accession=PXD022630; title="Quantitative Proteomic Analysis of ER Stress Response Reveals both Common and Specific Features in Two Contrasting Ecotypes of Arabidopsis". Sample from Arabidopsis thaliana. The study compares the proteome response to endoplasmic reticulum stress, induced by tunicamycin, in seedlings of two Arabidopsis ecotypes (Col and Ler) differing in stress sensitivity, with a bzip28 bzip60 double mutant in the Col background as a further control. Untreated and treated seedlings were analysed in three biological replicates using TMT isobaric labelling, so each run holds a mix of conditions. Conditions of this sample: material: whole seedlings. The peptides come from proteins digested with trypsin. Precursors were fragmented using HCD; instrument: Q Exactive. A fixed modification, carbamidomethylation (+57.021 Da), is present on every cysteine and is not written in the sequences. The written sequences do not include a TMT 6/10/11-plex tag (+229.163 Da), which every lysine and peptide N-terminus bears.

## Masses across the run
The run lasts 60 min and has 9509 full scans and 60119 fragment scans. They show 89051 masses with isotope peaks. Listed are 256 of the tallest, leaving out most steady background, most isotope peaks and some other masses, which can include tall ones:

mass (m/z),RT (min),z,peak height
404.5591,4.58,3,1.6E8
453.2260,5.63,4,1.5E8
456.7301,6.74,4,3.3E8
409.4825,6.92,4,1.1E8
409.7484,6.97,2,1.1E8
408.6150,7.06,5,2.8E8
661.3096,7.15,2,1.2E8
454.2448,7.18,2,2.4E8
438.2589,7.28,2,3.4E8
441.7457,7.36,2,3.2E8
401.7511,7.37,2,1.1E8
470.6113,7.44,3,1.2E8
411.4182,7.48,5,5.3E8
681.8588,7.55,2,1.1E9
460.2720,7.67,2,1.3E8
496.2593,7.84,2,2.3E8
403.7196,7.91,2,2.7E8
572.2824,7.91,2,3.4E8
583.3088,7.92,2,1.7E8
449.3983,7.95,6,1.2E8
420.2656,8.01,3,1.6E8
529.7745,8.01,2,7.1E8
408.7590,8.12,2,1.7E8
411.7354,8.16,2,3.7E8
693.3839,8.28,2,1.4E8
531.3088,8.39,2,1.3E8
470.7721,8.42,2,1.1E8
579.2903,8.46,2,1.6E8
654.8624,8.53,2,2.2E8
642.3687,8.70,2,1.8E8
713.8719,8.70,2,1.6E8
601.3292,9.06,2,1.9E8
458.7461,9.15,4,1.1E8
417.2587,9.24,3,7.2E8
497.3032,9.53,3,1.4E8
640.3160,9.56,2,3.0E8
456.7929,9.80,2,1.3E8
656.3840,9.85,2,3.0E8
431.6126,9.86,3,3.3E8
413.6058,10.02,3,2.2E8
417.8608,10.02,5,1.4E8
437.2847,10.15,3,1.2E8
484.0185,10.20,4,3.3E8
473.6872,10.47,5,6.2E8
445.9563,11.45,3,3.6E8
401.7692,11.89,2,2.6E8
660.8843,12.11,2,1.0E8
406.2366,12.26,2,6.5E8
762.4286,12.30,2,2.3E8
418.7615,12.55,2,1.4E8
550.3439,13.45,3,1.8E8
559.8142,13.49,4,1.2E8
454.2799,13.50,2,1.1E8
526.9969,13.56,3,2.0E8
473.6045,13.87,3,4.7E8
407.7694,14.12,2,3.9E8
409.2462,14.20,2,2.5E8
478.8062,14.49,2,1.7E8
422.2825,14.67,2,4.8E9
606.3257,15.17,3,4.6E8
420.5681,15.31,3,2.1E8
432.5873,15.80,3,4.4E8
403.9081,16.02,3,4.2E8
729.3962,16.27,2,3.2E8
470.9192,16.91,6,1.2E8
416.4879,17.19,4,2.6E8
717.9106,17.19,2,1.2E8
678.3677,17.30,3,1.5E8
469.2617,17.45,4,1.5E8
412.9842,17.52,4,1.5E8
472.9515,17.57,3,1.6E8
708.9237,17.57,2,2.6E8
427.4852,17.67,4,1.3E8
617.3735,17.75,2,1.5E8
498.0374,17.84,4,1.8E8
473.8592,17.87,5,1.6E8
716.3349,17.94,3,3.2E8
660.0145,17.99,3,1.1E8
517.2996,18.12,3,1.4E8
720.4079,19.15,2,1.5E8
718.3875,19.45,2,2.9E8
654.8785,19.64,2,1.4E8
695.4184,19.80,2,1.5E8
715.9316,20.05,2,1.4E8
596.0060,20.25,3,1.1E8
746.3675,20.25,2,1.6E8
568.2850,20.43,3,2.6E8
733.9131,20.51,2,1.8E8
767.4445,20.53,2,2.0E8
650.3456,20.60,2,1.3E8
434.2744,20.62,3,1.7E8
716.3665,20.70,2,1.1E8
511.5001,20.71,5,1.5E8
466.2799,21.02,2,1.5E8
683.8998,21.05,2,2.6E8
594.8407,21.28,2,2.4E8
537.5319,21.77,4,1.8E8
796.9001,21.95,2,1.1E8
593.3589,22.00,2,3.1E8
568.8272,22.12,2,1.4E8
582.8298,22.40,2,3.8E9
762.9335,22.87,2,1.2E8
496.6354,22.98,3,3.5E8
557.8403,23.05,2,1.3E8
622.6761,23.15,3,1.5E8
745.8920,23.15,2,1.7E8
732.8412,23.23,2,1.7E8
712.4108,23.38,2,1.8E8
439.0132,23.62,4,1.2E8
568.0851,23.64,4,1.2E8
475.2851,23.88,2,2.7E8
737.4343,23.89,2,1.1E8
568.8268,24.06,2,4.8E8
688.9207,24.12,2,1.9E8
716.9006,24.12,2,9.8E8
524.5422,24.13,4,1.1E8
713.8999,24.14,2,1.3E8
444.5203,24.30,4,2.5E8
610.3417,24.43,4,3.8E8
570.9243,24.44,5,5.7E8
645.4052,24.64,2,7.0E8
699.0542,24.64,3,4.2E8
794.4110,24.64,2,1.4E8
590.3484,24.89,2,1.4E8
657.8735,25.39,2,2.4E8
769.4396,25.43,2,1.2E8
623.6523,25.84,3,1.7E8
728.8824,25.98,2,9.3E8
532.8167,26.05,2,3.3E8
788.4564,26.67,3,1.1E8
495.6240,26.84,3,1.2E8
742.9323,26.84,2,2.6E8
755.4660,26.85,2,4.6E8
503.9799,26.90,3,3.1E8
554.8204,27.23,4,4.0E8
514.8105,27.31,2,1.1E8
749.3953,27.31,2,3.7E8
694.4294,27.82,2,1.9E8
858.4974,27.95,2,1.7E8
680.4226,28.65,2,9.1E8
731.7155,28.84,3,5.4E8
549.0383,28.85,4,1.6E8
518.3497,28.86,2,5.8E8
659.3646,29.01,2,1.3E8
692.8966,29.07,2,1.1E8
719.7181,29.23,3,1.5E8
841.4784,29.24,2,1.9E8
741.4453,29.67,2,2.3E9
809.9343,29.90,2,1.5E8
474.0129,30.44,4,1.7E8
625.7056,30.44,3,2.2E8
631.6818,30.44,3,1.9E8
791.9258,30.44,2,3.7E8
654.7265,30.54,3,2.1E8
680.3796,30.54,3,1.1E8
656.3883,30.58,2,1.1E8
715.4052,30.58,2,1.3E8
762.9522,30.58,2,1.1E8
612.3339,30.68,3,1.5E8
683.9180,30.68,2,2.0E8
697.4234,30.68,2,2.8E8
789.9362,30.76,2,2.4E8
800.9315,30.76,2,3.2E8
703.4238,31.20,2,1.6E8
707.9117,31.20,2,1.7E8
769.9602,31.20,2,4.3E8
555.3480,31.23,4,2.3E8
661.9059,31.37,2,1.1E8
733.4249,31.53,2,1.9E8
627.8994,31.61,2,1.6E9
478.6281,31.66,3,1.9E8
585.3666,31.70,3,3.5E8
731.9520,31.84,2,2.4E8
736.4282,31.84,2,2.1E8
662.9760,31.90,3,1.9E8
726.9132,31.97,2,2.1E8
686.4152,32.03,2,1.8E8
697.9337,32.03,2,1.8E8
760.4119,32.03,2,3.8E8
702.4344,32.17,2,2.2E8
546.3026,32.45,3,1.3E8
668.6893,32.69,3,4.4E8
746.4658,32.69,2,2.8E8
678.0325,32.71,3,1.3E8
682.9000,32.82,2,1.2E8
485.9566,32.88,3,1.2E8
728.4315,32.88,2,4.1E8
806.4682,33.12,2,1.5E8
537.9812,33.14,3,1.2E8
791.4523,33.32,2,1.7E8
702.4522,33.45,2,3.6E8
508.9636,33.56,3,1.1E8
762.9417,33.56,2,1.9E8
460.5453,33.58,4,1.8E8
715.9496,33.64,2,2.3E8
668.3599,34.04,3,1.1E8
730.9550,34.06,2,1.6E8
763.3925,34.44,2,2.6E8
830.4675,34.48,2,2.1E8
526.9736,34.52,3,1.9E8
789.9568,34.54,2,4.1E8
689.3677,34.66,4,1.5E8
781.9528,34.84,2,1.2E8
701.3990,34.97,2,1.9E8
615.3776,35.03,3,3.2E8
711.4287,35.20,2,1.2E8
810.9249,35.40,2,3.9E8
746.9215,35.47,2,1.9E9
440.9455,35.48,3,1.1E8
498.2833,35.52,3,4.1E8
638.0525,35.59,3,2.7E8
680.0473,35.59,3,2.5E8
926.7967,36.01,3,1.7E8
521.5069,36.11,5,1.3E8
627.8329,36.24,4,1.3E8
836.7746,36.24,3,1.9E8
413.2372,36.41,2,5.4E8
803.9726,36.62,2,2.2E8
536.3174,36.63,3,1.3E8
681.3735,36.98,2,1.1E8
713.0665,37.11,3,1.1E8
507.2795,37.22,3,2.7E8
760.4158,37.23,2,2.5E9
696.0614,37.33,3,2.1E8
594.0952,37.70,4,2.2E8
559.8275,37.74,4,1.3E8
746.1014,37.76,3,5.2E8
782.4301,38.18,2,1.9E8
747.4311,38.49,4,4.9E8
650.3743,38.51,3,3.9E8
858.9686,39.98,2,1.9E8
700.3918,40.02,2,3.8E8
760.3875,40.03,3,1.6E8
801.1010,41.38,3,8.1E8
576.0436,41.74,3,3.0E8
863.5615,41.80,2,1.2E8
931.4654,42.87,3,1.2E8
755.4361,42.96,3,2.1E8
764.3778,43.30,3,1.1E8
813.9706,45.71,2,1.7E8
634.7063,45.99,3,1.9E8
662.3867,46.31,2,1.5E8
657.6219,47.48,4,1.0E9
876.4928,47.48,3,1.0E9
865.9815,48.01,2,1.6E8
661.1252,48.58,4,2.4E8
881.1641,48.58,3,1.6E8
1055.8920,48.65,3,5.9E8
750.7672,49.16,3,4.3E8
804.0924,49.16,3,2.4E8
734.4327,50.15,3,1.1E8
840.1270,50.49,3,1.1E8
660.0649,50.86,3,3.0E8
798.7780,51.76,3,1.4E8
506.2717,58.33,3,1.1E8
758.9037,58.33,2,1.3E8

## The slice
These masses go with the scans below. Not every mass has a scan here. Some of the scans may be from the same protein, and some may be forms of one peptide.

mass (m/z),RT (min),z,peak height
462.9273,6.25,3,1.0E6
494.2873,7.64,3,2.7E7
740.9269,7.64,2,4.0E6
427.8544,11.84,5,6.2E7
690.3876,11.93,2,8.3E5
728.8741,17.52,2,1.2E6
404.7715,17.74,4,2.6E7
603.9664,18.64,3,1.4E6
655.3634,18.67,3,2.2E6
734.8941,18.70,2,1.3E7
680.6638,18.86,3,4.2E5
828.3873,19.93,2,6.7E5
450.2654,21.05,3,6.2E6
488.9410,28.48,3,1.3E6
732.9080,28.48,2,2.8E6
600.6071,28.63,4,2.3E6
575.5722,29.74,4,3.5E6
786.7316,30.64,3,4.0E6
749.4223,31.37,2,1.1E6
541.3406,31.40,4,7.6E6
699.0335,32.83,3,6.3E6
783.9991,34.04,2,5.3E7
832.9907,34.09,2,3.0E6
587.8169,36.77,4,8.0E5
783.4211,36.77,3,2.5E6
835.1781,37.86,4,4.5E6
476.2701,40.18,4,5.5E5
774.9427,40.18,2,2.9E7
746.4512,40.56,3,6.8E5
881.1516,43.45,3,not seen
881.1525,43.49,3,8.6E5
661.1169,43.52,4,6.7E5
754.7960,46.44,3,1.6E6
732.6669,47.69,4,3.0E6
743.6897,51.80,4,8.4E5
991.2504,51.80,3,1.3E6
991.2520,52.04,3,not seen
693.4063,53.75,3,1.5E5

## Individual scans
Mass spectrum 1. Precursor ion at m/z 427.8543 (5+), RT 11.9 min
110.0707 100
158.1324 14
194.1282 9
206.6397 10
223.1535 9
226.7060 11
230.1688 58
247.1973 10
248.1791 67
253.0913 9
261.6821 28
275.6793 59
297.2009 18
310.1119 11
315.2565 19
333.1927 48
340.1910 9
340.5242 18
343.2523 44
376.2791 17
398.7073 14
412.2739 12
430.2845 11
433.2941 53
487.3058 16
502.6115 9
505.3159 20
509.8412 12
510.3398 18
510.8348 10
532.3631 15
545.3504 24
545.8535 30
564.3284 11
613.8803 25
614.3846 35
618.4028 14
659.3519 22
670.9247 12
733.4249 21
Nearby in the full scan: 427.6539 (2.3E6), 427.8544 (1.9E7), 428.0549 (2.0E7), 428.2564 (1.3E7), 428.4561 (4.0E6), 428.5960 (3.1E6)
Ions assigned: -
Candidate peptides: unknown

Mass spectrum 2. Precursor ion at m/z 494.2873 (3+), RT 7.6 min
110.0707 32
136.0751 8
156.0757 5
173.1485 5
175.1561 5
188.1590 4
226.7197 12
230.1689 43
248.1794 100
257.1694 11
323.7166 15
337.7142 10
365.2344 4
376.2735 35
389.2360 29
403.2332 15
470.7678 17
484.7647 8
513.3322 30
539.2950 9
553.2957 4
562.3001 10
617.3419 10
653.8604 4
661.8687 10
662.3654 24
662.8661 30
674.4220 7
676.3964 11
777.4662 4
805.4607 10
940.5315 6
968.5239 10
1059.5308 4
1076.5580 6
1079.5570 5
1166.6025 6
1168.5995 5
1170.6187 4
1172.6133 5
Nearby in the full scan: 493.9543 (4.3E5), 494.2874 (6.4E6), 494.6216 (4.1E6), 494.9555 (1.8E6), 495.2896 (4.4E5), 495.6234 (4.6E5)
Ions assigned: 110.0707 H immonium; 136.0751 Y immonium; 230.1689 tag ion; 257.1694 y2++; 376.2735 y1+; 513.3322 y2+; 553.2957 b7++; 676.3964 y3+; 777.4662 a5+; 805.4607 b5+; 940.5315 a6+; 968.5239 b6+
Candidate peptides: {"LSLDFYHK": "90%"}
Source protein: HTH La-type RNA-binding domain-containing protein (AN1_LOCUS22911, A0A654G2Y7)

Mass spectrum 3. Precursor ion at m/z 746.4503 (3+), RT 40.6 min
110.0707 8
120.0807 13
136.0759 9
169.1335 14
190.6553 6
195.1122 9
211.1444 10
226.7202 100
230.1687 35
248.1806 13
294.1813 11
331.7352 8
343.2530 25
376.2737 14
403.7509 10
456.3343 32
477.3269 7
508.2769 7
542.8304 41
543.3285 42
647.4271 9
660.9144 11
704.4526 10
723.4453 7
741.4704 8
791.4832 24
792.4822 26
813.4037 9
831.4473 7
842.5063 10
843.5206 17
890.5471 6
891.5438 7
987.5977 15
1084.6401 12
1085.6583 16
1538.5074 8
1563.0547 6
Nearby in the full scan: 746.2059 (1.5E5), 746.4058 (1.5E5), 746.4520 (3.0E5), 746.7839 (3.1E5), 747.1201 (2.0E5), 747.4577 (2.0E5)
Ions assigned: 195.1122 int PP; 211.1444 int IP; 230.1687 tag ion; 294.1813 int PPV; 343.2530 b1+; 376.2737 y1+; 456.3343 b2+; 477.3269 y2+; 542.8304 y9++; 543.3285 y9++ iso1; 647.4271 y4+; 704.4526 y5+; 723.4453 b5-H2O+; 741.4704 b5+; 791.4832 y6+; 842.5063 b6+; 890.5471 y7+; 891.5438 y7+ iso1; 987.5977 y8+; 1084.6401 y9+; 1085.6583 y9+ iso1
Candidate peptides: {"IIPSTTPLTPPVSGGLTK": "99%"}
Source protein: Jacalin-related lectin 35 (JAL35, O04309)

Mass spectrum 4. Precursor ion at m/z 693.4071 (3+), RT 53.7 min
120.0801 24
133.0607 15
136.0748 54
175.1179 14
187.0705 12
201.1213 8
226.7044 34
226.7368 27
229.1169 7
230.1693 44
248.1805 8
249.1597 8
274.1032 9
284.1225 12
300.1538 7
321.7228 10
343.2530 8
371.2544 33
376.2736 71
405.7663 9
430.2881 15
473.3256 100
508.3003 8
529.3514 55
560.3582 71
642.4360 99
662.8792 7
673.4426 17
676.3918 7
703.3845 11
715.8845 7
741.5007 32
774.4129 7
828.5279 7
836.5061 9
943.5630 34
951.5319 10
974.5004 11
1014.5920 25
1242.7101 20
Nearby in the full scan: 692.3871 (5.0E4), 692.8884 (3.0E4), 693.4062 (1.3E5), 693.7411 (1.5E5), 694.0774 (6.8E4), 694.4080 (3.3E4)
Ions assigned: 136.0748 Y immonium; 187.0705 int DA; 201.1213 int LS; 229.1169 int LD; 230.1693 tag ion; 274.1032 int SDA; 300.1538 int DAL; 376.2736 y1+; 430.2881 b2+; 473.3256 y2+; 529.3514 b3+; 560.3582 y3+; 642.4360 b4+; 673.4426 y4+; 741.5007 b5+; 828.5279 b6+; 836.5061 y5+; 943.5630 b7+; 951.5319 y6+; 1014.5920 b8+; 1242.7101 b10+
Candidate peptides: {"SLVIVSDALDYLSPK": "99%"}
Source protein: Probable pectin methylesterase CGR2 (CGR2, Q9M2Y6)

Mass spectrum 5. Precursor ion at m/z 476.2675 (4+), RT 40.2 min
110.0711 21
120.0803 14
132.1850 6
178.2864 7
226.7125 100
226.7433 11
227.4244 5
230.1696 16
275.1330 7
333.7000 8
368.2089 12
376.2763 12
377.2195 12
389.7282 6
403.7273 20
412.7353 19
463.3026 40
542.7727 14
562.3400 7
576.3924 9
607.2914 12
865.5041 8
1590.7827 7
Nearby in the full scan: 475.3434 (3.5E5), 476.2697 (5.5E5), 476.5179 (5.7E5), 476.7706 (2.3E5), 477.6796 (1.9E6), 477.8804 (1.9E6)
Ions assigned: 110.0711 H immonium; 230.1696 tag ion; 333.7000 b3++; 368.2089 b4-H2O++; 376.2763 y1+; 377.2195 b4++; 403.7273 b5-H2O++; 412.7353 b5++; 463.3026 y2+; 542.7727 b7++; 576.3924 y3+; 607.2914 b8++
Candidate peptides: {"IWHSAMEELLSK": "99%"}
Source protein: Pectin acetylesterase 3 (PAE3, O80731)

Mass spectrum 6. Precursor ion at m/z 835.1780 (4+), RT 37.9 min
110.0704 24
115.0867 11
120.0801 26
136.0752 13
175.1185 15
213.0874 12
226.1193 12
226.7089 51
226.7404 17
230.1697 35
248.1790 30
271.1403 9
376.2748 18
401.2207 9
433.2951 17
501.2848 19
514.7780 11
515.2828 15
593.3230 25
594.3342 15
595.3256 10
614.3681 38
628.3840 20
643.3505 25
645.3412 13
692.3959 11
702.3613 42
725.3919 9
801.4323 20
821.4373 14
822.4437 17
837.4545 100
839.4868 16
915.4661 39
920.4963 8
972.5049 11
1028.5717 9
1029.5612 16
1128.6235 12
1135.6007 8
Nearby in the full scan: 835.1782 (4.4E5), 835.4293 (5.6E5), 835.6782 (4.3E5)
Ions assigned: 120.0801 F immonium; 230.1697 tag ion; 271.1403 int GVN; 376.2748 y1+; 433.2951 y2+; 593.3230 y3+; 594.3342 y3+ iso1; 645.3412 b5+; 692.3959 y4+; 702.3613 b6+; 801.4323 b7+; 821.4373 y5+; 915.4661 b8+; 920.4963 y6+; 1028.5717 b9+
Candidate peptides: {"AADSAGVNIVPTSFGSVEEAGQTVEVCGK": "90%"}
Source protein: 4-hydroxy-tetrahydrodipicolinate reductase 2, chloroplastic (DAPB2, Q8LB01)

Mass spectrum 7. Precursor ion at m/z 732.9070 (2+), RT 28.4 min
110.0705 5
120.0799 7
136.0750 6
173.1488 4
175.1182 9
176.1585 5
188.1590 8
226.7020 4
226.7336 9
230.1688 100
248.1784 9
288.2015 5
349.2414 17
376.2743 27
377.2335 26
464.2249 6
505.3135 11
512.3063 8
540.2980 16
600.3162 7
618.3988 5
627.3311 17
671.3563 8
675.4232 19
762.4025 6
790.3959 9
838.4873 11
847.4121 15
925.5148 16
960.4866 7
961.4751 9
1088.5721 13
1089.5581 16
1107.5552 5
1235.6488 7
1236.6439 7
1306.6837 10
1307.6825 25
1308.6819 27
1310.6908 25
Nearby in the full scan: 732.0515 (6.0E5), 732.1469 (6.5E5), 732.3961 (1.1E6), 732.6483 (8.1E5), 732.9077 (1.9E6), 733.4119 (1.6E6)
Ions assigned: 120.0799 F immonium; 136.0750 Y immonium; 230.1688 tag ion; 349.2414 a1+; 376.2743 y1+; 377.2335 b1+; 505.3135 y2+; 512.3063 a2+; 540.2980 b2+; 618.3988 y3+; 627.3311 b3+; 675.4232 y4+; 762.4025 a4+; 790.3959 b4+; 838.4873 y5+; 847.4121 b5+; 925.5148 y6+; 960.4866 b6+; 1088.5721 y7+; 1089.5581 b7+
Candidate peptides: {"FYSYGLEK": "99%"}
Source protein: HTH La-type RNA-binding domain-containing protein (AN1_LOCUS22911, A0A654G2Y7)

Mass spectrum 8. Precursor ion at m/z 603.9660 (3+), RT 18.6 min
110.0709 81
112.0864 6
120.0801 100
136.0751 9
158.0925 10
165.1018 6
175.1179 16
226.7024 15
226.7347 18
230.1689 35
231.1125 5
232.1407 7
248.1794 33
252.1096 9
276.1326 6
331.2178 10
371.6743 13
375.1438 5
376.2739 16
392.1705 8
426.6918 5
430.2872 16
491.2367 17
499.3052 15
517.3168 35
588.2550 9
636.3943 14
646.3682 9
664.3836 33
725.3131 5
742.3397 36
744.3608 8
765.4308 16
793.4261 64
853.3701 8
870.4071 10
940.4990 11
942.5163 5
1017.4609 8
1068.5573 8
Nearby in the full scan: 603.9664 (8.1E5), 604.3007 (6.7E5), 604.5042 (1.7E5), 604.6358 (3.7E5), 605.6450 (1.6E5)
Ions assigned: 110.0709 H immonium; 112.0864 R-NH3 immonium; 120.0801 F immonium; 158.0925 y1-NH3+; 175.1179 y1+; 230.1689 tag ion; 232.1407 y2+; 252.1096 int HN; 276.1326 int FQ; 331.2178 b1+; 371.6743 y6++; 375.1438 y3-NH3+; 392.1705 y3+; 430.2872 b2+; 491.2367 y4+; 499.3052 b3-H2O+; 517.3168 b3+; 588.2550 y5-NH3+; 636.3943 a4+; 646.3682 b4-H2O+; 664.3836 b4+; 725.3131 y6-NH3+; 742.3397 y6+; 765.4308 a5+; 793.4261 b5+; 853.3701 y7-NH3+; 870.4071 y7+; 940.4990 b6+; 1017.4609 y8+; 1068.5573 b7+
Candidate peptides: {"TVSFEFQHNVCGR": "99%"}
Source protein: 4-hydroxy-tetrahydrodipicolinate reductase 2, chloroplastic (DAPB2, Q8LB01) (or a close relative)

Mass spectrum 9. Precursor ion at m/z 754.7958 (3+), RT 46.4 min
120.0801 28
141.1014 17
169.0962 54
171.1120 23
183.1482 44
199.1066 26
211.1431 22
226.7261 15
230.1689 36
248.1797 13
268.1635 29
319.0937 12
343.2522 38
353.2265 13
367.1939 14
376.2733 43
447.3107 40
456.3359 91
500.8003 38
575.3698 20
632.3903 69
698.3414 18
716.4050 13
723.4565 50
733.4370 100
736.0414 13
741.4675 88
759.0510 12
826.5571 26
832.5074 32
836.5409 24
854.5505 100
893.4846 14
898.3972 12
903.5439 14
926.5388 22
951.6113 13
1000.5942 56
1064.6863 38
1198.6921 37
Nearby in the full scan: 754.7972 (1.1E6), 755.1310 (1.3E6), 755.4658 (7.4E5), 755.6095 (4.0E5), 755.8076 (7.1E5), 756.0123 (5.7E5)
Ions assigned: 141.1014 int PA-CO; 169.0962 int PA; 171.1120 int AV; 183.1482 int IP-CO; 199.1066 int PT; 211.1431 int IP; 230.1689 tag ion; 268.1635 int PAV; 343.2522 b1+; 367.1939 int PTPA; 376.2733 y1+; 447.3107 y2+; 456.3359 b2+; 500.8003 y8++; 575.3698 y3+; 632.3903 y4+; 716.4050 y5-NH3+; 723.4565 b5-H2O+; 733.4370 y5+; 741.4675 b5+; 826.5571 a6+; 832.5074 y6+; 836.5409 b6-H2O+; 854.5505 b6+; 903.5439 y7+; 951.6113 b7+; 1000.5942 y8+; 1064.6863 b8+; 1198.6921 y10+
Candidate peptides: {"IIPTSIPIPTPAVTGQAK": "99%"}
Source protein: HTH La-type RNA-binding domain-containing protein (AN1_LOCUS22911, A0A654G2Y7)

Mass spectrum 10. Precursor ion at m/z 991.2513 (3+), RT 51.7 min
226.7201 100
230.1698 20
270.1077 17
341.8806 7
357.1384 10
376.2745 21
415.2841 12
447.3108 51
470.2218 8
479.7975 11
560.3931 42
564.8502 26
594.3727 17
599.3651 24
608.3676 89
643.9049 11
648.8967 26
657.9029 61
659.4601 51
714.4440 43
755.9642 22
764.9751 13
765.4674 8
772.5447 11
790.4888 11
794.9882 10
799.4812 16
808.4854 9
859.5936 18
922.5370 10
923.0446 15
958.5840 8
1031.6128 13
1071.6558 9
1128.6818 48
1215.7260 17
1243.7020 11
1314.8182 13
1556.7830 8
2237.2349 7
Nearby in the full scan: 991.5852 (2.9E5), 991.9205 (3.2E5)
Ions assigned: 230.1698 tag ion; 270.1077 int DPG; 357.1384 int PGDS; 376.2745 y1+; 415.2841 b3++; 447.3108 y2+; 470.2218 int PGDSI; 479.7975 b4++; 560.3931 y3+; 564.8502 b6++; 599.3651 b7-H2O++; 608.3676 b7++; 648.8967 b8-H2O++; 657.9029 b8++; 659.4601 y4+; 714.4440 b9++; 755.9642 b10-H2O++; 764.9751 b10++; 765.4674 b10++ iso1; 772.5447 y5+; 799.4812 b11-H2O++; 808.4854 b11++; 922.5370 b13++; 923.0446 b13++ iso1; 958.5840 b4+; 1031.6128 y8+; 1128.6818 b6+; 1215.7260 b7+; 1243.7020 y10+
Candidate peptides: {"KLEELGSVLTSLDPGDSIVIAK": "99%"}
Source protein: Phosphoenolpyruvate carboxylase 1 (PPC1, Q9MAH0)

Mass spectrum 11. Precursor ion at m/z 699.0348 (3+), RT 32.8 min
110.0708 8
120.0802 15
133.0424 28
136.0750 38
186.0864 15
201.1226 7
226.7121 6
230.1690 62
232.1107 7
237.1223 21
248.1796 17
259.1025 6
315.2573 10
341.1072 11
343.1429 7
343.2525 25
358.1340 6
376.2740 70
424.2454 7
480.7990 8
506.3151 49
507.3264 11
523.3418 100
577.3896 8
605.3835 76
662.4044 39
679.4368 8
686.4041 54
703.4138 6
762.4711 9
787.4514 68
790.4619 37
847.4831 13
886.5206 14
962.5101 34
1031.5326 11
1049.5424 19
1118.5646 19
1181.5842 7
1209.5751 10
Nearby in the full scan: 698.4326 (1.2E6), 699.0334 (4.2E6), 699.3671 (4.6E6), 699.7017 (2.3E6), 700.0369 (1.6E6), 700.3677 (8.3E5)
Ions assigned: 120.0802 F immonium; 133.0424 C(cam) immonium; 136.0750 Y immonium; 186.0864 int GQ; 201.1226 int VT; 230.1690 tag ion; 315.2573 a1+; 343.2525 b1+; 358.1340 int GQGD; 376.2740 y1+; 506.3151 b2+; 507.3264 b2+ iso1; 523.3418 y2+; 577.3896 a3+; 605.3835 b3+; 662.4044 b4+; 686.4041 y3+; 762.4711 a5+; 787.4514 y4+; 790.4619 b5+; 847.4831 b6+; 886.5206 y5+; 962.5101 b7+; 1031.5326 b8-H2O+; 1049.5424 b8+; 1181.5842 a9+; 1209.5751 b9+
Candidate peptides: {"IYVGQGDSCVTYFK": "99%"}
Source protein: Jacalin-related lectin 35 (JAL35, O04309)

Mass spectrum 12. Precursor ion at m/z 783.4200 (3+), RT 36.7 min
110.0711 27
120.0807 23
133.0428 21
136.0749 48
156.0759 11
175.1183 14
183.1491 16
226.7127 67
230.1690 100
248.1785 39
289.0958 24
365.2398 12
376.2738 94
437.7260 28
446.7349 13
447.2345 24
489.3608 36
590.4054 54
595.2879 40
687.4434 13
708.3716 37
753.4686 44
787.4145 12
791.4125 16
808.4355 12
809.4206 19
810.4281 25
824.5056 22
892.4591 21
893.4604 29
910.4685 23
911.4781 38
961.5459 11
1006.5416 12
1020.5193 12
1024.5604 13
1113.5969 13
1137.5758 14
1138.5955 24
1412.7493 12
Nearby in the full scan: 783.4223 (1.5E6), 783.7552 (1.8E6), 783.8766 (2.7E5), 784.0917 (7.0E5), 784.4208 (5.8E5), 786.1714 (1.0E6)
Ions assigned: 133.0428 C(cam) immonium; 136.0749 Y immonium; 230.1690 tag ion; 289.0958 int CQ; 376.2738 y1+; 489.3608 y2+; 590.4054 y3+; 595.2879 b3+; 708.3716 b4+; 753.4686 y4+; 791.4125 b5-H2O+; 809.4206 b5+; 824.5056 y5+; 892.4591 b6-H2O+; 910.4685 b6+
Candidate peptides: {"DSYITTLNVCQAYTLK": "99%"}
Source protein: Phosphoenolpyruvate carboxylase 1 (PPC1, Q9MAH0) (or a close relative)

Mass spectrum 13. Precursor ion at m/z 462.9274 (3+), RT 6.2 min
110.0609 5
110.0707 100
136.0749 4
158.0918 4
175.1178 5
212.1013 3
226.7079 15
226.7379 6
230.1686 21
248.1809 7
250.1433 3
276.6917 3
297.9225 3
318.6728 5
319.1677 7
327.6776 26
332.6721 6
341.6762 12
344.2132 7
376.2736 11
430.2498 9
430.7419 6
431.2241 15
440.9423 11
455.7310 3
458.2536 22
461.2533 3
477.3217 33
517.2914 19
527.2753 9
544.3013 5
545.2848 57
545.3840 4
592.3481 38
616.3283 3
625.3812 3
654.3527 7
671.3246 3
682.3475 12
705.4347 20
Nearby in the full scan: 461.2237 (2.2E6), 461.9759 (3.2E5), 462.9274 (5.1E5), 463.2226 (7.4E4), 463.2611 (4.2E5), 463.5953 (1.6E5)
Ions assigned: 110.0707 H immonium; 230.1686 tag ion; 332.6721 b4-H2O++; 341.6762 b4++; 344.2132 b1+; 376.2736 y1+; 455.7310 b6++; 458.2536 b2+; 477.3217 y2+; 517.2914 a3+; 527.2753 b3-H2O+; 545.2848 b3+; 592.3481 y3+; 654.3527 a4+; 682.3475 b4+; 705.4347 y4+
Candidate peptides: {"NNSHLDTK": "99%"}
Source protein: HTH La-type RNA-binding domain-containing protein (AN1_LOCUS22911, A0A654G2Y7)

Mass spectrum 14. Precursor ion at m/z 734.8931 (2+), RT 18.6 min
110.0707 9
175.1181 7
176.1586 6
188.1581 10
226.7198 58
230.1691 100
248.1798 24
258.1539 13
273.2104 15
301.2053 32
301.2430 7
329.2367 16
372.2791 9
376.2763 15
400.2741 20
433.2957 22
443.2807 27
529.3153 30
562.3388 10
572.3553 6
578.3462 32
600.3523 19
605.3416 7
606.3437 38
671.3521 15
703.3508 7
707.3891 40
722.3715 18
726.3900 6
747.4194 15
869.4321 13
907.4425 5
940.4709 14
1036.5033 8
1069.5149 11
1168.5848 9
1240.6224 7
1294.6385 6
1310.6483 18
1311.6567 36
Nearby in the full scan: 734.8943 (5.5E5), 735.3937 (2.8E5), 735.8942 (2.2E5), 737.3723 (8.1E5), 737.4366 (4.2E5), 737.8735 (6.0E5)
Ions assigned: 230.1691 tag ion; 273.2104 a1+; 301.2053 b1+; 372.2791 a2+; 376.2763 y1+; 400.2741 b2+; 433.2957 y2+; 529.3153 b3+; 562.3388 y3+; 572.3553 a4+; 600.3523 b4+; 722.3715 y4+; 726.3900 prec-NH3++; 747.4194 b5+; 869.4321 y5+; 907.4425 b6+; 940.4709 y6+; 1036.5033 b7+; 1069.5149 y7+; 1168.5848 y8+
Candidate peptides: {"AVEAFCEGK": "99%"}
Source protein: Cytosolic sulfotransferase 12 (SOT12, P52839)

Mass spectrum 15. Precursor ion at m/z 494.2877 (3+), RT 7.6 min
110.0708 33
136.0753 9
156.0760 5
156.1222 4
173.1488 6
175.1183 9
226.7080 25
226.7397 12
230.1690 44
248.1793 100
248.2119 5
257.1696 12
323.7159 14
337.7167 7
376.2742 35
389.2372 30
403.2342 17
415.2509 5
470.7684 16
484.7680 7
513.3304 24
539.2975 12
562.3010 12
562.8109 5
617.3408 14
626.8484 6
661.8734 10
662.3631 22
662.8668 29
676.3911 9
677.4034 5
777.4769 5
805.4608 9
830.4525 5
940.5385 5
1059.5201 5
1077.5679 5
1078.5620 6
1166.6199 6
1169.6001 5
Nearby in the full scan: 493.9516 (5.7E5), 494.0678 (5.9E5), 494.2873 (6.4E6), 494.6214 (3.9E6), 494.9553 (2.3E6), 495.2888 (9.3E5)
Same precursor as scan 2 and at about the same time. The peaks in common include that scan's b5+, y1+, y2+, y2++ and y3+.
Ions assigned: 110.0708 H immonium; 136.0753 Y immonium; 230.1690 tag ion; 257.1696 y2++; 376.2742 y1+; 513.3304 y2+; 676.3911 y3+; 677.4034 y3+ iso1; 777.4769 a5+; 805.4608 b5+
Candidate peptides: {"LSLDFYHK": "90%"}
Source protein: HTH La-type RNA-binding domain-containing protein (AN1_LOCUS22911, A0A654G2Y7)

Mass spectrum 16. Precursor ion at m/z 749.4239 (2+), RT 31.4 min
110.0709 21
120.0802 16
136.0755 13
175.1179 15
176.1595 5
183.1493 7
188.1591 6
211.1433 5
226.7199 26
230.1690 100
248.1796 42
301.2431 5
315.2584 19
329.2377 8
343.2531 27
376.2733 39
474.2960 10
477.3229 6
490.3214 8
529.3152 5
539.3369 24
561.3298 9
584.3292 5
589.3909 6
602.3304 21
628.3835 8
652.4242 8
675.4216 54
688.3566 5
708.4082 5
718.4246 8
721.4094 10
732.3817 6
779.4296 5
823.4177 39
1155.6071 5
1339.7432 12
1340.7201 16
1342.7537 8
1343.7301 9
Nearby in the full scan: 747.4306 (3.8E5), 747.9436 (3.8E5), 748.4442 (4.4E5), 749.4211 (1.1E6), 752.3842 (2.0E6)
Ions assigned: 120.0802 F immonium; 230.1690 tag ion; 315.2584 a1+; 343.2531 b1+; 376.2733 y1+; 474.2960 b2+; 477.3229 y2+; 561.3298 b3+; 675.4216 y4+; 708.4082 b4+; 823.4177 b5+; 1155.6071 y8+
Candidate peptides: {"LMSFDPTTK": "90%"}
Source protein: Protein STRICTOSIDINE SYNTHASE-LIKE 6 (SSL6, Q9SD05)

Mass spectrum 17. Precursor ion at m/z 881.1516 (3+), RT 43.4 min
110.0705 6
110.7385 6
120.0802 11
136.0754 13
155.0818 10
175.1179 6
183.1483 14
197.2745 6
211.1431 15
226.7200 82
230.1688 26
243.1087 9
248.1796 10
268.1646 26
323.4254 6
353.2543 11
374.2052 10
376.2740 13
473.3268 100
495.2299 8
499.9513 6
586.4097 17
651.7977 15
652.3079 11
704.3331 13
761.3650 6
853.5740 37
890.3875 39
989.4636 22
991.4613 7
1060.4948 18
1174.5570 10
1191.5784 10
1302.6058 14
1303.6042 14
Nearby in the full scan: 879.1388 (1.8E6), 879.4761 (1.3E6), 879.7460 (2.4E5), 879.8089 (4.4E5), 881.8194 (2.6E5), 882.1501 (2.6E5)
Ions assigned: 136.0754 Y immonium; 155.0818 int PG; 183.1483 int PL-CO; 211.1431 int PL; 230.1688 tag ion; 243.1087 int NQ; 268.1646 int LPG; 374.2052 int PLY; 376.2740 y1+; 473.3268 y2+; 586.4097 y3+; 704.3331 b4+; 761.3650 b5+; 853.5740 y6+; 890.3875 b6+; 989.4636 b7+; 1060.4948 b8+; 1174.5570 b9+; 1302.6058 b10+; 1303.6042 b10+ iso1
Candidate peptides: {"EESEGEVANQPLYLPGLIPK": "99%"}
Source protein: Phytyl ester synthase 1, chloroplastic (PES1, Q9ZVN2)

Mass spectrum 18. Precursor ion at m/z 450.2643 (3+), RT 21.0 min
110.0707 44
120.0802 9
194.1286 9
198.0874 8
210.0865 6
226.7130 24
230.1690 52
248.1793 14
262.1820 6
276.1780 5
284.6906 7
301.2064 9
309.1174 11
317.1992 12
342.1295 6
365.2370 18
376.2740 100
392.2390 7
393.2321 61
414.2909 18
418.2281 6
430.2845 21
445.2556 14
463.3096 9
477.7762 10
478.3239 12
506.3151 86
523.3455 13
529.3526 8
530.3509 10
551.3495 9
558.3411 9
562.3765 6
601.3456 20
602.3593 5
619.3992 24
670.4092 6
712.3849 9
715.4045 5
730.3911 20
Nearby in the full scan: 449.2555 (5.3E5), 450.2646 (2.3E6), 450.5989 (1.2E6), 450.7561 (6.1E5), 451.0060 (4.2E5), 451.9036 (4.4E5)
Ions assigned: -
Candidate peptides: unassigned

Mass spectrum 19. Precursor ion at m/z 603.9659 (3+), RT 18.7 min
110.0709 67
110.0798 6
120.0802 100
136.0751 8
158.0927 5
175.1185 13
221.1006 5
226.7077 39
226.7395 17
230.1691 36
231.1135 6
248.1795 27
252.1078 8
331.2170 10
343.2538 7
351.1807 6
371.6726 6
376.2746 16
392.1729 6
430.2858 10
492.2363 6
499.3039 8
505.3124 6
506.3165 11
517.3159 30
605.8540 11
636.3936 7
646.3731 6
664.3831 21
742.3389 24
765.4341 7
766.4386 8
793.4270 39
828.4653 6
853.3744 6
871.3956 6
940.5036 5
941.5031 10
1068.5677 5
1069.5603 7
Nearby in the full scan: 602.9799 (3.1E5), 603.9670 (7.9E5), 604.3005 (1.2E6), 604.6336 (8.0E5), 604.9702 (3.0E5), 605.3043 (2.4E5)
The same precursor as scan 8 and at about the same time. Shared peaks include scan 8's b3+, b4+, b5+, b6+, y1+, y3+, y6+ and y6++.
Ions assigned: 110.0709 H immonium; 120.0802 F immonium; 158.0927 y1-NH3+; 175.1185 y1+; 230.1691 tag ion; 252.1078 int HN; 331.2170 b1+; 351.1807 int HNV; 371.6726 y6++; 392.1729 y3+; 430.2858 b2+; 499.3039 b3-H2O+; 517.3159 b3+; 636.3936 a4+; 646.3731 b4-H2O+; 664.3831 b4+; 742.3389 y6+; 765.4341 a5+; 793.4270 b5+; 853.3744 y7-NH3+; 940.5036 b6+
Candidate peptides: {"TVSFEFQHNVCGR": "99%"}
Source protein: 4-hydroxy-tetrahydrodipicolinate reductase 2, chloroplastic (DAPB2, Q8LB01) (or a close relative)

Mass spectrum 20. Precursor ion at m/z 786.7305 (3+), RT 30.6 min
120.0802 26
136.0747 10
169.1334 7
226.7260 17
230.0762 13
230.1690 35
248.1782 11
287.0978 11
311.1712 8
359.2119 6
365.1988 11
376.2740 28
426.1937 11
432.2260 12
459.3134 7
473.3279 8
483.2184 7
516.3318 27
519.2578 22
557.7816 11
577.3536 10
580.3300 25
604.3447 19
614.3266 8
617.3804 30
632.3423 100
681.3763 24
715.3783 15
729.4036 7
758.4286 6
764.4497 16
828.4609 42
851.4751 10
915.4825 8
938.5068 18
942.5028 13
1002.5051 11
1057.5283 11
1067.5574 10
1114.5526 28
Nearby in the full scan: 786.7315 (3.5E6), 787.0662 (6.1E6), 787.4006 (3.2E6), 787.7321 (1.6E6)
Ions assigned: 120.0802 F immonium; 230.0762 int ND; 230.1690 tag ion; 287.0978 int NDG; 311.1712 int PVN; 376.2740 y1+; 426.1937 int PVND; 432.2260 b2+; 459.3134 y2-CH4SO+; 483.2184 int PVNDG; 516.3318 y3-CH4SO+; 519.2578 b3+; 580.3300 y3+; 604.3447 a4+; 614.3266 b4-H2O+; 617.3804 y4-CH4SO+; 632.3423 b4+; 681.3763 y4+; 764.4497 y5-CH4SO+; 828.4609 b6+; 851.4751 y6-CH4SO+; 915.4825 y6+; 938.5068 y7-CH4SO+; 942.5028 b7+; 1002.5051 y7+; 1057.5283 b8+; 1067.5574 y8-CH4SO+; 1114.5526 b9+
Candidate peptides: {"SDSLPVNDGLESSFTGM[Oxidation]K": "99%"}
Source protein: Eukaryotic translation initiation factor 2 subunit beta (EIF2B, Q41969)

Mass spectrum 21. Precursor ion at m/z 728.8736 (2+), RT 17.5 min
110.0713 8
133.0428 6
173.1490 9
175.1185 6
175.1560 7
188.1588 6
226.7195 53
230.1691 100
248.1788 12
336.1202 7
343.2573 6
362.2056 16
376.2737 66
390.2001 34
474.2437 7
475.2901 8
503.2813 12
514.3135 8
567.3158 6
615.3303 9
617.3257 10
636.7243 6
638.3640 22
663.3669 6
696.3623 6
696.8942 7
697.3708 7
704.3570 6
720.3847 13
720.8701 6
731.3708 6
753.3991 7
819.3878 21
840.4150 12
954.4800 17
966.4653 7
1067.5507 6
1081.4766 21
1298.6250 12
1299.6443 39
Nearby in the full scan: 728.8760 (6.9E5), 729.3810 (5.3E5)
Ions assigned: 133.0428 C(cam) immonium; 230.1691 tag ion; 362.2056 a1+; 376.2737 y1+; 390.2001 b1+; 475.2901 a2+; 503.2813 b2+; 617.3257 b3+; 638.3640 y3+; 704.3570 b4+; 753.3991 y4+; 819.3878 b5+; 840.4150 y5+; 954.4800 y6+; 966.4653 b6+; 1067.5507 y7+; 1081.4766 b7+
Candidate peptides: {"CINSDFDK": "99%"}
Source protein: ABC transporter G family member 11 (ABCG11, Q8RXN0)

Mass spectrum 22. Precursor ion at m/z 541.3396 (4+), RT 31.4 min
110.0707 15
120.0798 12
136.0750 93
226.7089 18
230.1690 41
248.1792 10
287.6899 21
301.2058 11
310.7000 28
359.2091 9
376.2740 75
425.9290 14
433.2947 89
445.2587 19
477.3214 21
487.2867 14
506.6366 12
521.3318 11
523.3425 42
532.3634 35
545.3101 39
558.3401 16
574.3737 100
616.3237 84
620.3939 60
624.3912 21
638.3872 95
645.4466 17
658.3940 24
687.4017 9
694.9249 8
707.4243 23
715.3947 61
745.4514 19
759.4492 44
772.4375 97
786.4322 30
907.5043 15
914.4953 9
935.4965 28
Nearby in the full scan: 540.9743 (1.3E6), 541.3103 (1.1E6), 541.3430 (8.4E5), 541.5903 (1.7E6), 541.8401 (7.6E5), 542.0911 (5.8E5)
Ions assigned: 110.0707 H immonium; 230.1690 tag ion; 376.2740 y1+; 425.9290 b9+++; 433.2947 y2+; 445.2587 b2+; 506.6366 b11+++; 521.3318 b7++; 532.3634 y3+; 558.3401 b3+; 638.3872 b9++; 645.4466 y4+; 694.9249 b10++; 759.4492 b11++
Candidate peptides: {"TNLTILRPHLELVGK": "99%"}
Source protein: UDP-glycosyltransferase 84A2 (UGT84A2, Q9LVF0)

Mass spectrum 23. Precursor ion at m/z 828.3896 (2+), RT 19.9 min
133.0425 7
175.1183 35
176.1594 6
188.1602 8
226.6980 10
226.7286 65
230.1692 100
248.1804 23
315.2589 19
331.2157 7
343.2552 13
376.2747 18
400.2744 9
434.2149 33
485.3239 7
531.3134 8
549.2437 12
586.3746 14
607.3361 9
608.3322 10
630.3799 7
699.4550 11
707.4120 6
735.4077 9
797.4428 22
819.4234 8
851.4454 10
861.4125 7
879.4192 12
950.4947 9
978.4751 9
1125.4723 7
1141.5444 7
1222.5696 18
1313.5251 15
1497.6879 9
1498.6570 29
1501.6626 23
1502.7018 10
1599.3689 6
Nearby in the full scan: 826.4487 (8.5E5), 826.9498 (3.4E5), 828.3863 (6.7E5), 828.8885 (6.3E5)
Ions assigned: 133.0425 C(cam) immonium; 175.1183 y1+; 230.1692 tag ion; 315.2589 a1+; 343.2552 b1+; 400.2744 b2+; 434.2149 y3+; 531.3134 b3+; 549.2437 y4+; 861.4125 b6-H2O+; 879.4192 b6+; 950.4947 a7+; 978.4751 b7+; 1125.4723 y9+; 1222.5696 b9+; 1313.5251 y11+
Candidate peptides: {"LGMTCSVEDCVR": "99%"}
Source protein: Probable calcium-binding protein CML26 (CML26, Q9C9U8)

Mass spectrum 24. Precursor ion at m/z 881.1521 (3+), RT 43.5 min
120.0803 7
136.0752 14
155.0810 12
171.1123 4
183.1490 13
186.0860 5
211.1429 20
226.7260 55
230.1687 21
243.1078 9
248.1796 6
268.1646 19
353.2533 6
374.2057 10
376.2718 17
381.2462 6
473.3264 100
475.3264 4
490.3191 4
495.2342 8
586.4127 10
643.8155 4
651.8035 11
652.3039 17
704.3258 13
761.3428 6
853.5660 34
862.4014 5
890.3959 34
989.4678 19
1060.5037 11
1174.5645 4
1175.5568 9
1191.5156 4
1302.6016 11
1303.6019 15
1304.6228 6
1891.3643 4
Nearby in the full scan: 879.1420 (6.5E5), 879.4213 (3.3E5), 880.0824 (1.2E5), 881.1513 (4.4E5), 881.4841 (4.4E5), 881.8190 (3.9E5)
The same precursor as scan 17 and at about the same time. Shared peaks include that scan's b7+, b8+, b9+, b10+, y1+, y2+, y3+ and y6+.
Ions assigned: 136.0752 Y immonium; 155.0810 int PG; 171.1123 int VA; 183.1490 int PL-CO; 186.0860 int AN; 211.1429 int PL; 230.1687 tag ion; 243.1078 int NQ; 268.1646 int LPG; 374.2057 int PLY; 376.2718 y1+; 381.2462 int LPGL; 473.3264 y2+; 475.3264 y7-NH3++; 586.4127 y3+; 704.3258 b4+; 761.3428 b5+; 853.5660 y6+; 862.4014 a6+; 890.3959 b6+; 989.4678 b7+; 1060.5037 b8+; 1174.5645 b9+; 1302.6016 b10+; 1303.6019 b10+ iso1; 1304.6228 b10+ iso2
Candidate peptides: {"EESEGEVANQPLYLPGLIPK": "99%"}
Source protein: Phytyl ester synthase 1, chloroplastic (PES1, Q9ZVN2)

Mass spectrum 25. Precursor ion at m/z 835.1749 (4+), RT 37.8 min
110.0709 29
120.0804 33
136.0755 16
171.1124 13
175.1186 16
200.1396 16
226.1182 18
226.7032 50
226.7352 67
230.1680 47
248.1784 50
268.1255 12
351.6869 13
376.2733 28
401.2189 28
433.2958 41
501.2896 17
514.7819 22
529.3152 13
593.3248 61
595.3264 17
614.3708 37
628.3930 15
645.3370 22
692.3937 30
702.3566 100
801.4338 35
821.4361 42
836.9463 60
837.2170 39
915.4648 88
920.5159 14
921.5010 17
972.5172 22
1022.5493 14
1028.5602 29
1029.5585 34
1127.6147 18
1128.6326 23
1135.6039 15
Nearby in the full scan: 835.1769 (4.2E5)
Same precursor as scan 6 and at about the same time. The peaks in common include that scan's b8+, b9+, y1+, y2+, y3+, y4+, y5+ and y6+.
Ions assigned: 120.0804 F immonium; 230.1680 tag ion; 376.2733 y1+; 433.2958 y2+; 593.3248 y3+; 645.3370 b5+; 692.3937 y4+; 702.3566 b6+; 801.4338 b7+; 821.4361 y5+; 915.4648 b8+; 920.5159 y6+; 1028.5602 b9+; 1029.5585 b9+ iso1; 1127.6147 b10+; 1128.6326 b10+ iso1
Candidate peptides: {"AADSAGVNIVPTSFGSVEEAGQTVEVCGK": "90%"}
Source protein: 4-hydroxy-tetrahydrodipicolinate reductase 2, chloroplastic (DAPB2, Q8LB01)

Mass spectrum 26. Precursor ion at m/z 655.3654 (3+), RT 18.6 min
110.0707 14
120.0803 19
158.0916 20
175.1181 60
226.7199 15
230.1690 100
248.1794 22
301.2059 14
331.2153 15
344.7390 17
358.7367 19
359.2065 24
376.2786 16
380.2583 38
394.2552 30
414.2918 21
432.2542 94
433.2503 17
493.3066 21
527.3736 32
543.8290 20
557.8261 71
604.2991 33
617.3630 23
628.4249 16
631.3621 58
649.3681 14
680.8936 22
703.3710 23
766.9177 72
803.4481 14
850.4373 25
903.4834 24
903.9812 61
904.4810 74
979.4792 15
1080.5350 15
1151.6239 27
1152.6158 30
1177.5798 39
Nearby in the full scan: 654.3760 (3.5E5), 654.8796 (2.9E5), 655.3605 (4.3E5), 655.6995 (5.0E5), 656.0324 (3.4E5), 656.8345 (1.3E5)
Ions assigned: 120.0803 F immonium; 158.0916 y1-NH3+; 175.1181 y1+; 230.1690 tag ion; 331.2153 a1+; 358.7367 b2++; 394.2552 b3++; 432.2542 y4+; 433.2503 y4+ iso1; 493.3066 b5++; 557.8261 b6++; 604.2991 y6+; 631.3621 b7++; 680.8936 b8++; 703.3710 y7+; 766.9177 b10++; 850.4373 y8+; 979.4792 y9+; 1080.5350 y10+; 1177.5798 y11+
Candidate peptides: {"EKAPTEFVGDVSAR": "99%"}
Source protein: ABC transporter G family member 11 (ABCG11, Q8RXN0)

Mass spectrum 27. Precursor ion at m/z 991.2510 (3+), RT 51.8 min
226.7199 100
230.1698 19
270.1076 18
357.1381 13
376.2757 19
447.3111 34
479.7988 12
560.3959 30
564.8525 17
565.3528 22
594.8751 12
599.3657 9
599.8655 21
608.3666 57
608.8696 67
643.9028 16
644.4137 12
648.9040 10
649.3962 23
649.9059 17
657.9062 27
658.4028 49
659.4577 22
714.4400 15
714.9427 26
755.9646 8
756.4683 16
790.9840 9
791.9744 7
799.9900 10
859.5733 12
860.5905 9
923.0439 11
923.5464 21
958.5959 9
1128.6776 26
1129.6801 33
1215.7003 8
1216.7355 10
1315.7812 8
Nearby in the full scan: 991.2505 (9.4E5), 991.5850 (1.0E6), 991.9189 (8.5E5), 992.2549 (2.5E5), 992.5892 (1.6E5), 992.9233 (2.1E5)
The same precursor as scan 10 and at about the same time. Shared peaks include that scan's b7+, b7++, b8++, b9++, y1+, y2+, y3+ and y4+.
Ions assigned: 230.1698 tag ion; 270.1076 int DPG; 357.1381 int PGDS; 376.2757 y1+; 447.3111 y2+; 479.7988 b4++; 560.3959 y3+; 564.8525 b6++; 565.3528 b6++ iso1; 599.3657 b7-H2O++; 599.8655 b7-NH3++; 608.3666 b7++; 608.8696 b7++ iso1; 648.9040 b8-H2O++; 649.3962 b8-NH3++; 649.9059 b8-NH3++ iso1; 657.9062 b8++; 659.4577 y4+; 714.4400 b9++; 755.9646 b10-H2O++; 756.4683 b10-NH3++; 859.5733 y6+; 860.5905 y6+ iso1; 958.5959 b4+; 1128.6776 b6+; 1129.6801 b6+ iso1; 1215.7003 b7+
Candidate peptides: {"KLEELGSVLTSLDPGDSIVIAK": "90%"}
Source protein: Phosphoenolpyruvate carboxylase 1 (PPC1, Q9MAH0)

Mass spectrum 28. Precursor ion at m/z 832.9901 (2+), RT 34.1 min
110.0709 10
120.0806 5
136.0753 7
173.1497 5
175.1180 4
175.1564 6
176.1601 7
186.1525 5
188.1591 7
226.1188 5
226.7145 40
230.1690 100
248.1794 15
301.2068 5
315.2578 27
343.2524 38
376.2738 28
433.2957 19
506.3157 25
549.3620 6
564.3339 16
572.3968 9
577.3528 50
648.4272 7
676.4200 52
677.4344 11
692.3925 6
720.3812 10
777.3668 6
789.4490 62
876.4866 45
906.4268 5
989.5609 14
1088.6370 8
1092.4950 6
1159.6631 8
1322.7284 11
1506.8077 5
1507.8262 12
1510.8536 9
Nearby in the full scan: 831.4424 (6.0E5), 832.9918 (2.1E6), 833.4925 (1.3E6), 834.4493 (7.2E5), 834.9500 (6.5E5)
Ions assigned: 136.0753 Y immonium; 226.1188 int PQ; 230.1690 tag ion; 315.2578 a1+; 343.2524 b1+; 376.2738 y1+; 433.2957 y2+; 506.3157 b2+; 549.3620 a3+; 564.3339 y3+; 577.3528 b3+; 648.4272 a4+; 676.4200 b4+; 677.4344 b4+ iso1; 692.3925 y4+; 789.4490 y5+; 989.5609 y7+; 1088.6370 y8+; 1159.6631 y9+; 1322.7284 y10+
Candidate peptides: {"IYAVISPQMGK": "99%"}
Source protein: 4-hydroxy-tetrahydrodipicolinate reductase 2, chloroplastic (DAPB2, Q8LB01) (or a close relative)

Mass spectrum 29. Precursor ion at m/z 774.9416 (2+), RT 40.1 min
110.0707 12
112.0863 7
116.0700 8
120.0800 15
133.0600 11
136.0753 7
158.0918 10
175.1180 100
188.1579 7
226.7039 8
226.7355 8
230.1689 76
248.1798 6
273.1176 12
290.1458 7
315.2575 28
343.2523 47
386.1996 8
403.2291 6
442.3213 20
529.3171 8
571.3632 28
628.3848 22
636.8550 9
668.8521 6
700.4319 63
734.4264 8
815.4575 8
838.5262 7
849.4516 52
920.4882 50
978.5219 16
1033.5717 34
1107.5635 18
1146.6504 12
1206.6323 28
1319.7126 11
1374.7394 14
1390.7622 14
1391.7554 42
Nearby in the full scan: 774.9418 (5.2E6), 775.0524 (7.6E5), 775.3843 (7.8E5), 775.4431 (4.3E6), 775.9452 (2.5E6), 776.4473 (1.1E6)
Ions assigned: 112.0863 R-NH3 immonium; 136.0753 Y immonium; 158.0918 y1-NH3+; 175.1180 y1+; 230.1689 tag ion; 273.1176 y2-NH3+; 290.1458 y2+; 315.2575 a1+; 343.2523 b1+; 386.1996 y3-NH3+; 403.2291 y3+; 442.3213 b2+; 571.3632 b3+; 700.4319 y6+; 734.4264 b4+; 815.4575 y7+; 849.4516 b5+; 920.4882 b6+; 978.5219 y8+; 1033.5717 b7+; 1107.5635 y9+; 1146.6504 b8+; 1206.6323 y10+
Candidate peptides: {"LVEYDALLLDR": "99%"}
Source protein: Phosphoenolpyruvate carboxylase 1 (PPC1, Q9MAH0) (or a close relative)

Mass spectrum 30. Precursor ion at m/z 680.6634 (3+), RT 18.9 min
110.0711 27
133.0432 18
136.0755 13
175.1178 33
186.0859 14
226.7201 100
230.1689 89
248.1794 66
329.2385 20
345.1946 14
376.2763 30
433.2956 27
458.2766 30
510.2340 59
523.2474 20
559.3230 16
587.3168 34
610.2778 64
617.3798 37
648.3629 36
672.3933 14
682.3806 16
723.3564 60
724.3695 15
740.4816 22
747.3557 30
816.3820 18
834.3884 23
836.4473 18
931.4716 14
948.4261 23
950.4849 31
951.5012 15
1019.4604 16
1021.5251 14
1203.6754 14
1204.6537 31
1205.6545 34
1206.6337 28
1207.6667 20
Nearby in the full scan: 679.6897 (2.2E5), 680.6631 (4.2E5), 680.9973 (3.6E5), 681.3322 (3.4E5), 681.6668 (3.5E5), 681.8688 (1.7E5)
Ions assigned: 133.0432 C(cam) immonium; 175.1178 y1+; 230.1689 tag ion; 329.2385 b1+; 458.2766 b2+; 523.2474 y5+; 559.3230 a3+; 587.3168 b3+; 610.2778 y6+; 723.3564 y7+; 724.3695 y7+ iso1; 747.3557 b4+; 816.3820 b5-H2O+; 834.3884 b5+; 836.4473 y8+; 948.4261 b6+; 950.4849 y9+; 951.5012 y9+ iso1; 1019.4604 b7+; 1021.5251 y10+
Candidate peptides: {"VEECSNAANLLSSSSSR": "99%"}
Source protein: E3 ubiquitin-protein ligase PRT1 (PRT1, Q8LBL5)

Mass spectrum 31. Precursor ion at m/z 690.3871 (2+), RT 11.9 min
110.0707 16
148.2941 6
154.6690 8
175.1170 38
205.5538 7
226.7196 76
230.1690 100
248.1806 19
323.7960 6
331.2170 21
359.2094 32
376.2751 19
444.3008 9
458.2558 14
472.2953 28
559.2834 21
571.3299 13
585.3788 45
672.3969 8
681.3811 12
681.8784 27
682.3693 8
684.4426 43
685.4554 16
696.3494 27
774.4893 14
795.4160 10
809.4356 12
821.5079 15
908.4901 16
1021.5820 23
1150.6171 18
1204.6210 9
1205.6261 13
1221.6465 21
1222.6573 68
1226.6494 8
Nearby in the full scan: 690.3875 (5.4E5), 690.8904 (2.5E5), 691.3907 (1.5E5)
Ions assigned: 110.0707 H immonium; 175.1170 y1+; 230.1690 tag ion; 331.2170 a1+; 359.2094 b1+; 444.3008 a2+; 472.2953 b2+; 559.2834 y5+; 585.3788 b3+; 681.3811 prec-H2O++; 681.8784 prec-NH3++; 682.3693 prec-NH3++ iso1; 684.4426 b4+; 685.4554 b4+ iso1; 696.3494 y6+; 795.4160 y7+; 821.5079 b5+; 908.4901 y8+; 1021.5820 y9+; 1205.6261 b9+
Candidate peptides: {"EILVHGPTER": "90%"}
Source protein: 4-hydroxy-tetrahydrodipicolinate reductase 2, chloroplastic (DAPB2, Q8LB01)

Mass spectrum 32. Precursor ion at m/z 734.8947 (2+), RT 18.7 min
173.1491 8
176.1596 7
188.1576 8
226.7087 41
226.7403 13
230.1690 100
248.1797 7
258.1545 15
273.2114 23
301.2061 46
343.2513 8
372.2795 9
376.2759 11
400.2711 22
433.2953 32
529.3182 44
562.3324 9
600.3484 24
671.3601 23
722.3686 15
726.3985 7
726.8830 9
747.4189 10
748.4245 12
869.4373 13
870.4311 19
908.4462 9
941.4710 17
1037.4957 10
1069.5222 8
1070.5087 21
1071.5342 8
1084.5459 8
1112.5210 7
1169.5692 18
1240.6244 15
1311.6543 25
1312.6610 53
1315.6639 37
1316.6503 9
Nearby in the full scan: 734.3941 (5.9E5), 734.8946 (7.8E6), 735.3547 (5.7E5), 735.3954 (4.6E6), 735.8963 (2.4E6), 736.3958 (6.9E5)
Same precursor as scan 14 and at about the same time. The peaks in common include that scan's b4+, b5+, y1+, y2+, y3+, y4+, y5+ and y7+.
Ions assigned: 230.1690 tag ion; 273.2114 a1+; 301.2061 b1+; 372.2795 a2+; 376.2759 y1+; 400.2711 b2+; 433.2953 y2+; 529.3182 b3+; 562.3324 y3+; 600.3484 b4+; 722.3686 y4+; 726.3985 prec-NH3++; 747.4189 b5+; 869.4373 y5+; 1069.5222 y7+
Candidate peptides: {"AVEAFCEGK": "99%"}
Source protein: Cytosolic sulfotransferase 12 (SOT12, P52839)

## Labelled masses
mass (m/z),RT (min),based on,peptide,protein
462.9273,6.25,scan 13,NNSHLDTK,HTH La-type RNA-binding domain-containing protein (A0A654G2Y7)
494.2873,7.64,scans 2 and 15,LSLDFYHK,HTH La-type RNA-binding domain-containing protein (A0A654G2Y7)
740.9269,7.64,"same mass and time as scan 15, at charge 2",LSLDFYHK,HTH La-type RNA-binding domain-containing protein (A0A654G2Y7)
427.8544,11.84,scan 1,not assigned,-
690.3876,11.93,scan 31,EILVHGPTER,DAPB2
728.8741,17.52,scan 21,CINSDFDK,ABCG11
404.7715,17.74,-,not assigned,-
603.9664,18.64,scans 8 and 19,TVSFEFQHNVCGR,DAPB2 (or a close relative)
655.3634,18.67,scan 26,EKAPTEFVGDVSAR,ABCG11
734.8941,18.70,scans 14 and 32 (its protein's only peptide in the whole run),AVEAFCEGK,SOT12 (rests on one peptide)
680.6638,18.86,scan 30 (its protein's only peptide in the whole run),VEECSNAANLLSSSSSR,PRT1 (rests on one peptide)
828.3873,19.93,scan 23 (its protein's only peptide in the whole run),LGMTCSVEDCVR,CML26 (rests on one peptide)
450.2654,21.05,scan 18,not assigned,-
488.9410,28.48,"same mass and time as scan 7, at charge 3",FYSYGLEK,HTH La-type RNA-binding domain-containing protein (A0A654G2Y7)
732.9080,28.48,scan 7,FYSYGLEK,HTH La-type RNA-binding domain-containing protein (A0A654G2Y7)
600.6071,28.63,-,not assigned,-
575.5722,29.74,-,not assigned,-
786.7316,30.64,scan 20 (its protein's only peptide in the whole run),SDSLPVNDGLESSFTGM[Oxidation]K,EIF2B (rests on one peptide)
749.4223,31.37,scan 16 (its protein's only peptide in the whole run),LMSFDPTTK,SSL6 (rests on one peptide)
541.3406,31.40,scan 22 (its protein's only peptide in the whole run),TNLTILRPHLELVGK,UGT84A2 (rests on one peptide)
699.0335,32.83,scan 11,IYVGQGDSCVTYFK,JAL35
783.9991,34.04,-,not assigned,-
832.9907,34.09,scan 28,IYAVISPQMGK,DAPB2 (or a close relative)
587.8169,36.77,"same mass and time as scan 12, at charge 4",DSYITTLNVCQAYTLK,PPC1 (or a close relative)
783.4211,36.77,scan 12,DSYITTLNVCQAYTLK,PPC1 (or a close relative)
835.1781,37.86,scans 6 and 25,AADSAGVNIVPTSFGSVEEAGQTVEVCGK,DAPB2
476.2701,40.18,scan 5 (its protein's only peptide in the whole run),IWHSAMEELLSK,PAE3 (rests on one peptide)
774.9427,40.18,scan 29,LVEYDALLLDR,PPC1 (or a close relative)
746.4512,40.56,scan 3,IIPSTTPLTPPVSGGLTK,JAL35
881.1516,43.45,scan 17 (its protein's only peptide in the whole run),EESEGEVANQPLYLPGLIPK,PES1 (rests on one peptide)
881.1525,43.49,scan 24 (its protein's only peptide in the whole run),EESEGEVANQPLYLPGLIPK,PES1 (rests on one peptide)
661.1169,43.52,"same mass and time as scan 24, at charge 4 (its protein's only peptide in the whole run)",EESEGEVANQPLYLPGLIPK,PES1 (rests on one peptide)
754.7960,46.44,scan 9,IIPTSIPIPTPAVTGQAK,HTH La-type RNA-binding domain-containing protein (A0A654G2Y7)
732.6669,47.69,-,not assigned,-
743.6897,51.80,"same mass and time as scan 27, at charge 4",KLEELGSVLTSLDPGDSIVIAK,PPC1
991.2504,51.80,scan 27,KLEELGSVLTSLDPGDSIVIAK,PPC1
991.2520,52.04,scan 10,KLEELGSVLTSLDPGDSIVIAK,PPC1
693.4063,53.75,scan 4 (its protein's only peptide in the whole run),SLVIVSDALDYLSPK,CGR2 (rests on one peptide)

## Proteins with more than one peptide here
- Scans 2, 7, 9, 13 and 15: 4 peptides of HTH La-type RNA-binding domain-containing protein (AN1_LOCUS22911, A0A654G2Y7). These scans cover residues 74-91, 535-542, 742-749 and 762-769 of its 826 residues.
- Scans 3 and 11: 2 peptides of Jacalin-related lectin 35 (JAL35, O04309). These scans cover residues 141-158 and 331-344 of its 451 residues.
- Scans 6, 8, 19, 25, 28 and 31: 4 peptides of 4-hydroxy-tetrahydrodipicolinate reductase 2, chloroplastic (DAPB2, Q8LB01). These scans cover residues 93-131, 191-201 and 298-310 of its 349 residues. 2 of the peptides could also come from a close relative.
- Scans 10, 12, 27 and 29: 3 peptides of Phosphoenolpyruvate carboxylase 1 (PPC1, Q9MAH0). These scans cover residues 30-40, 75-96 and 891-906 of its 967 residues. 2 of the peptides could also come from a close relative.
- Scans 21 and 26: 2 peptides of ABC transporter G family member 11 (ABCG11, Q8RXN0). These scans cover residues 36-49 and 304-311 of its 703 residues.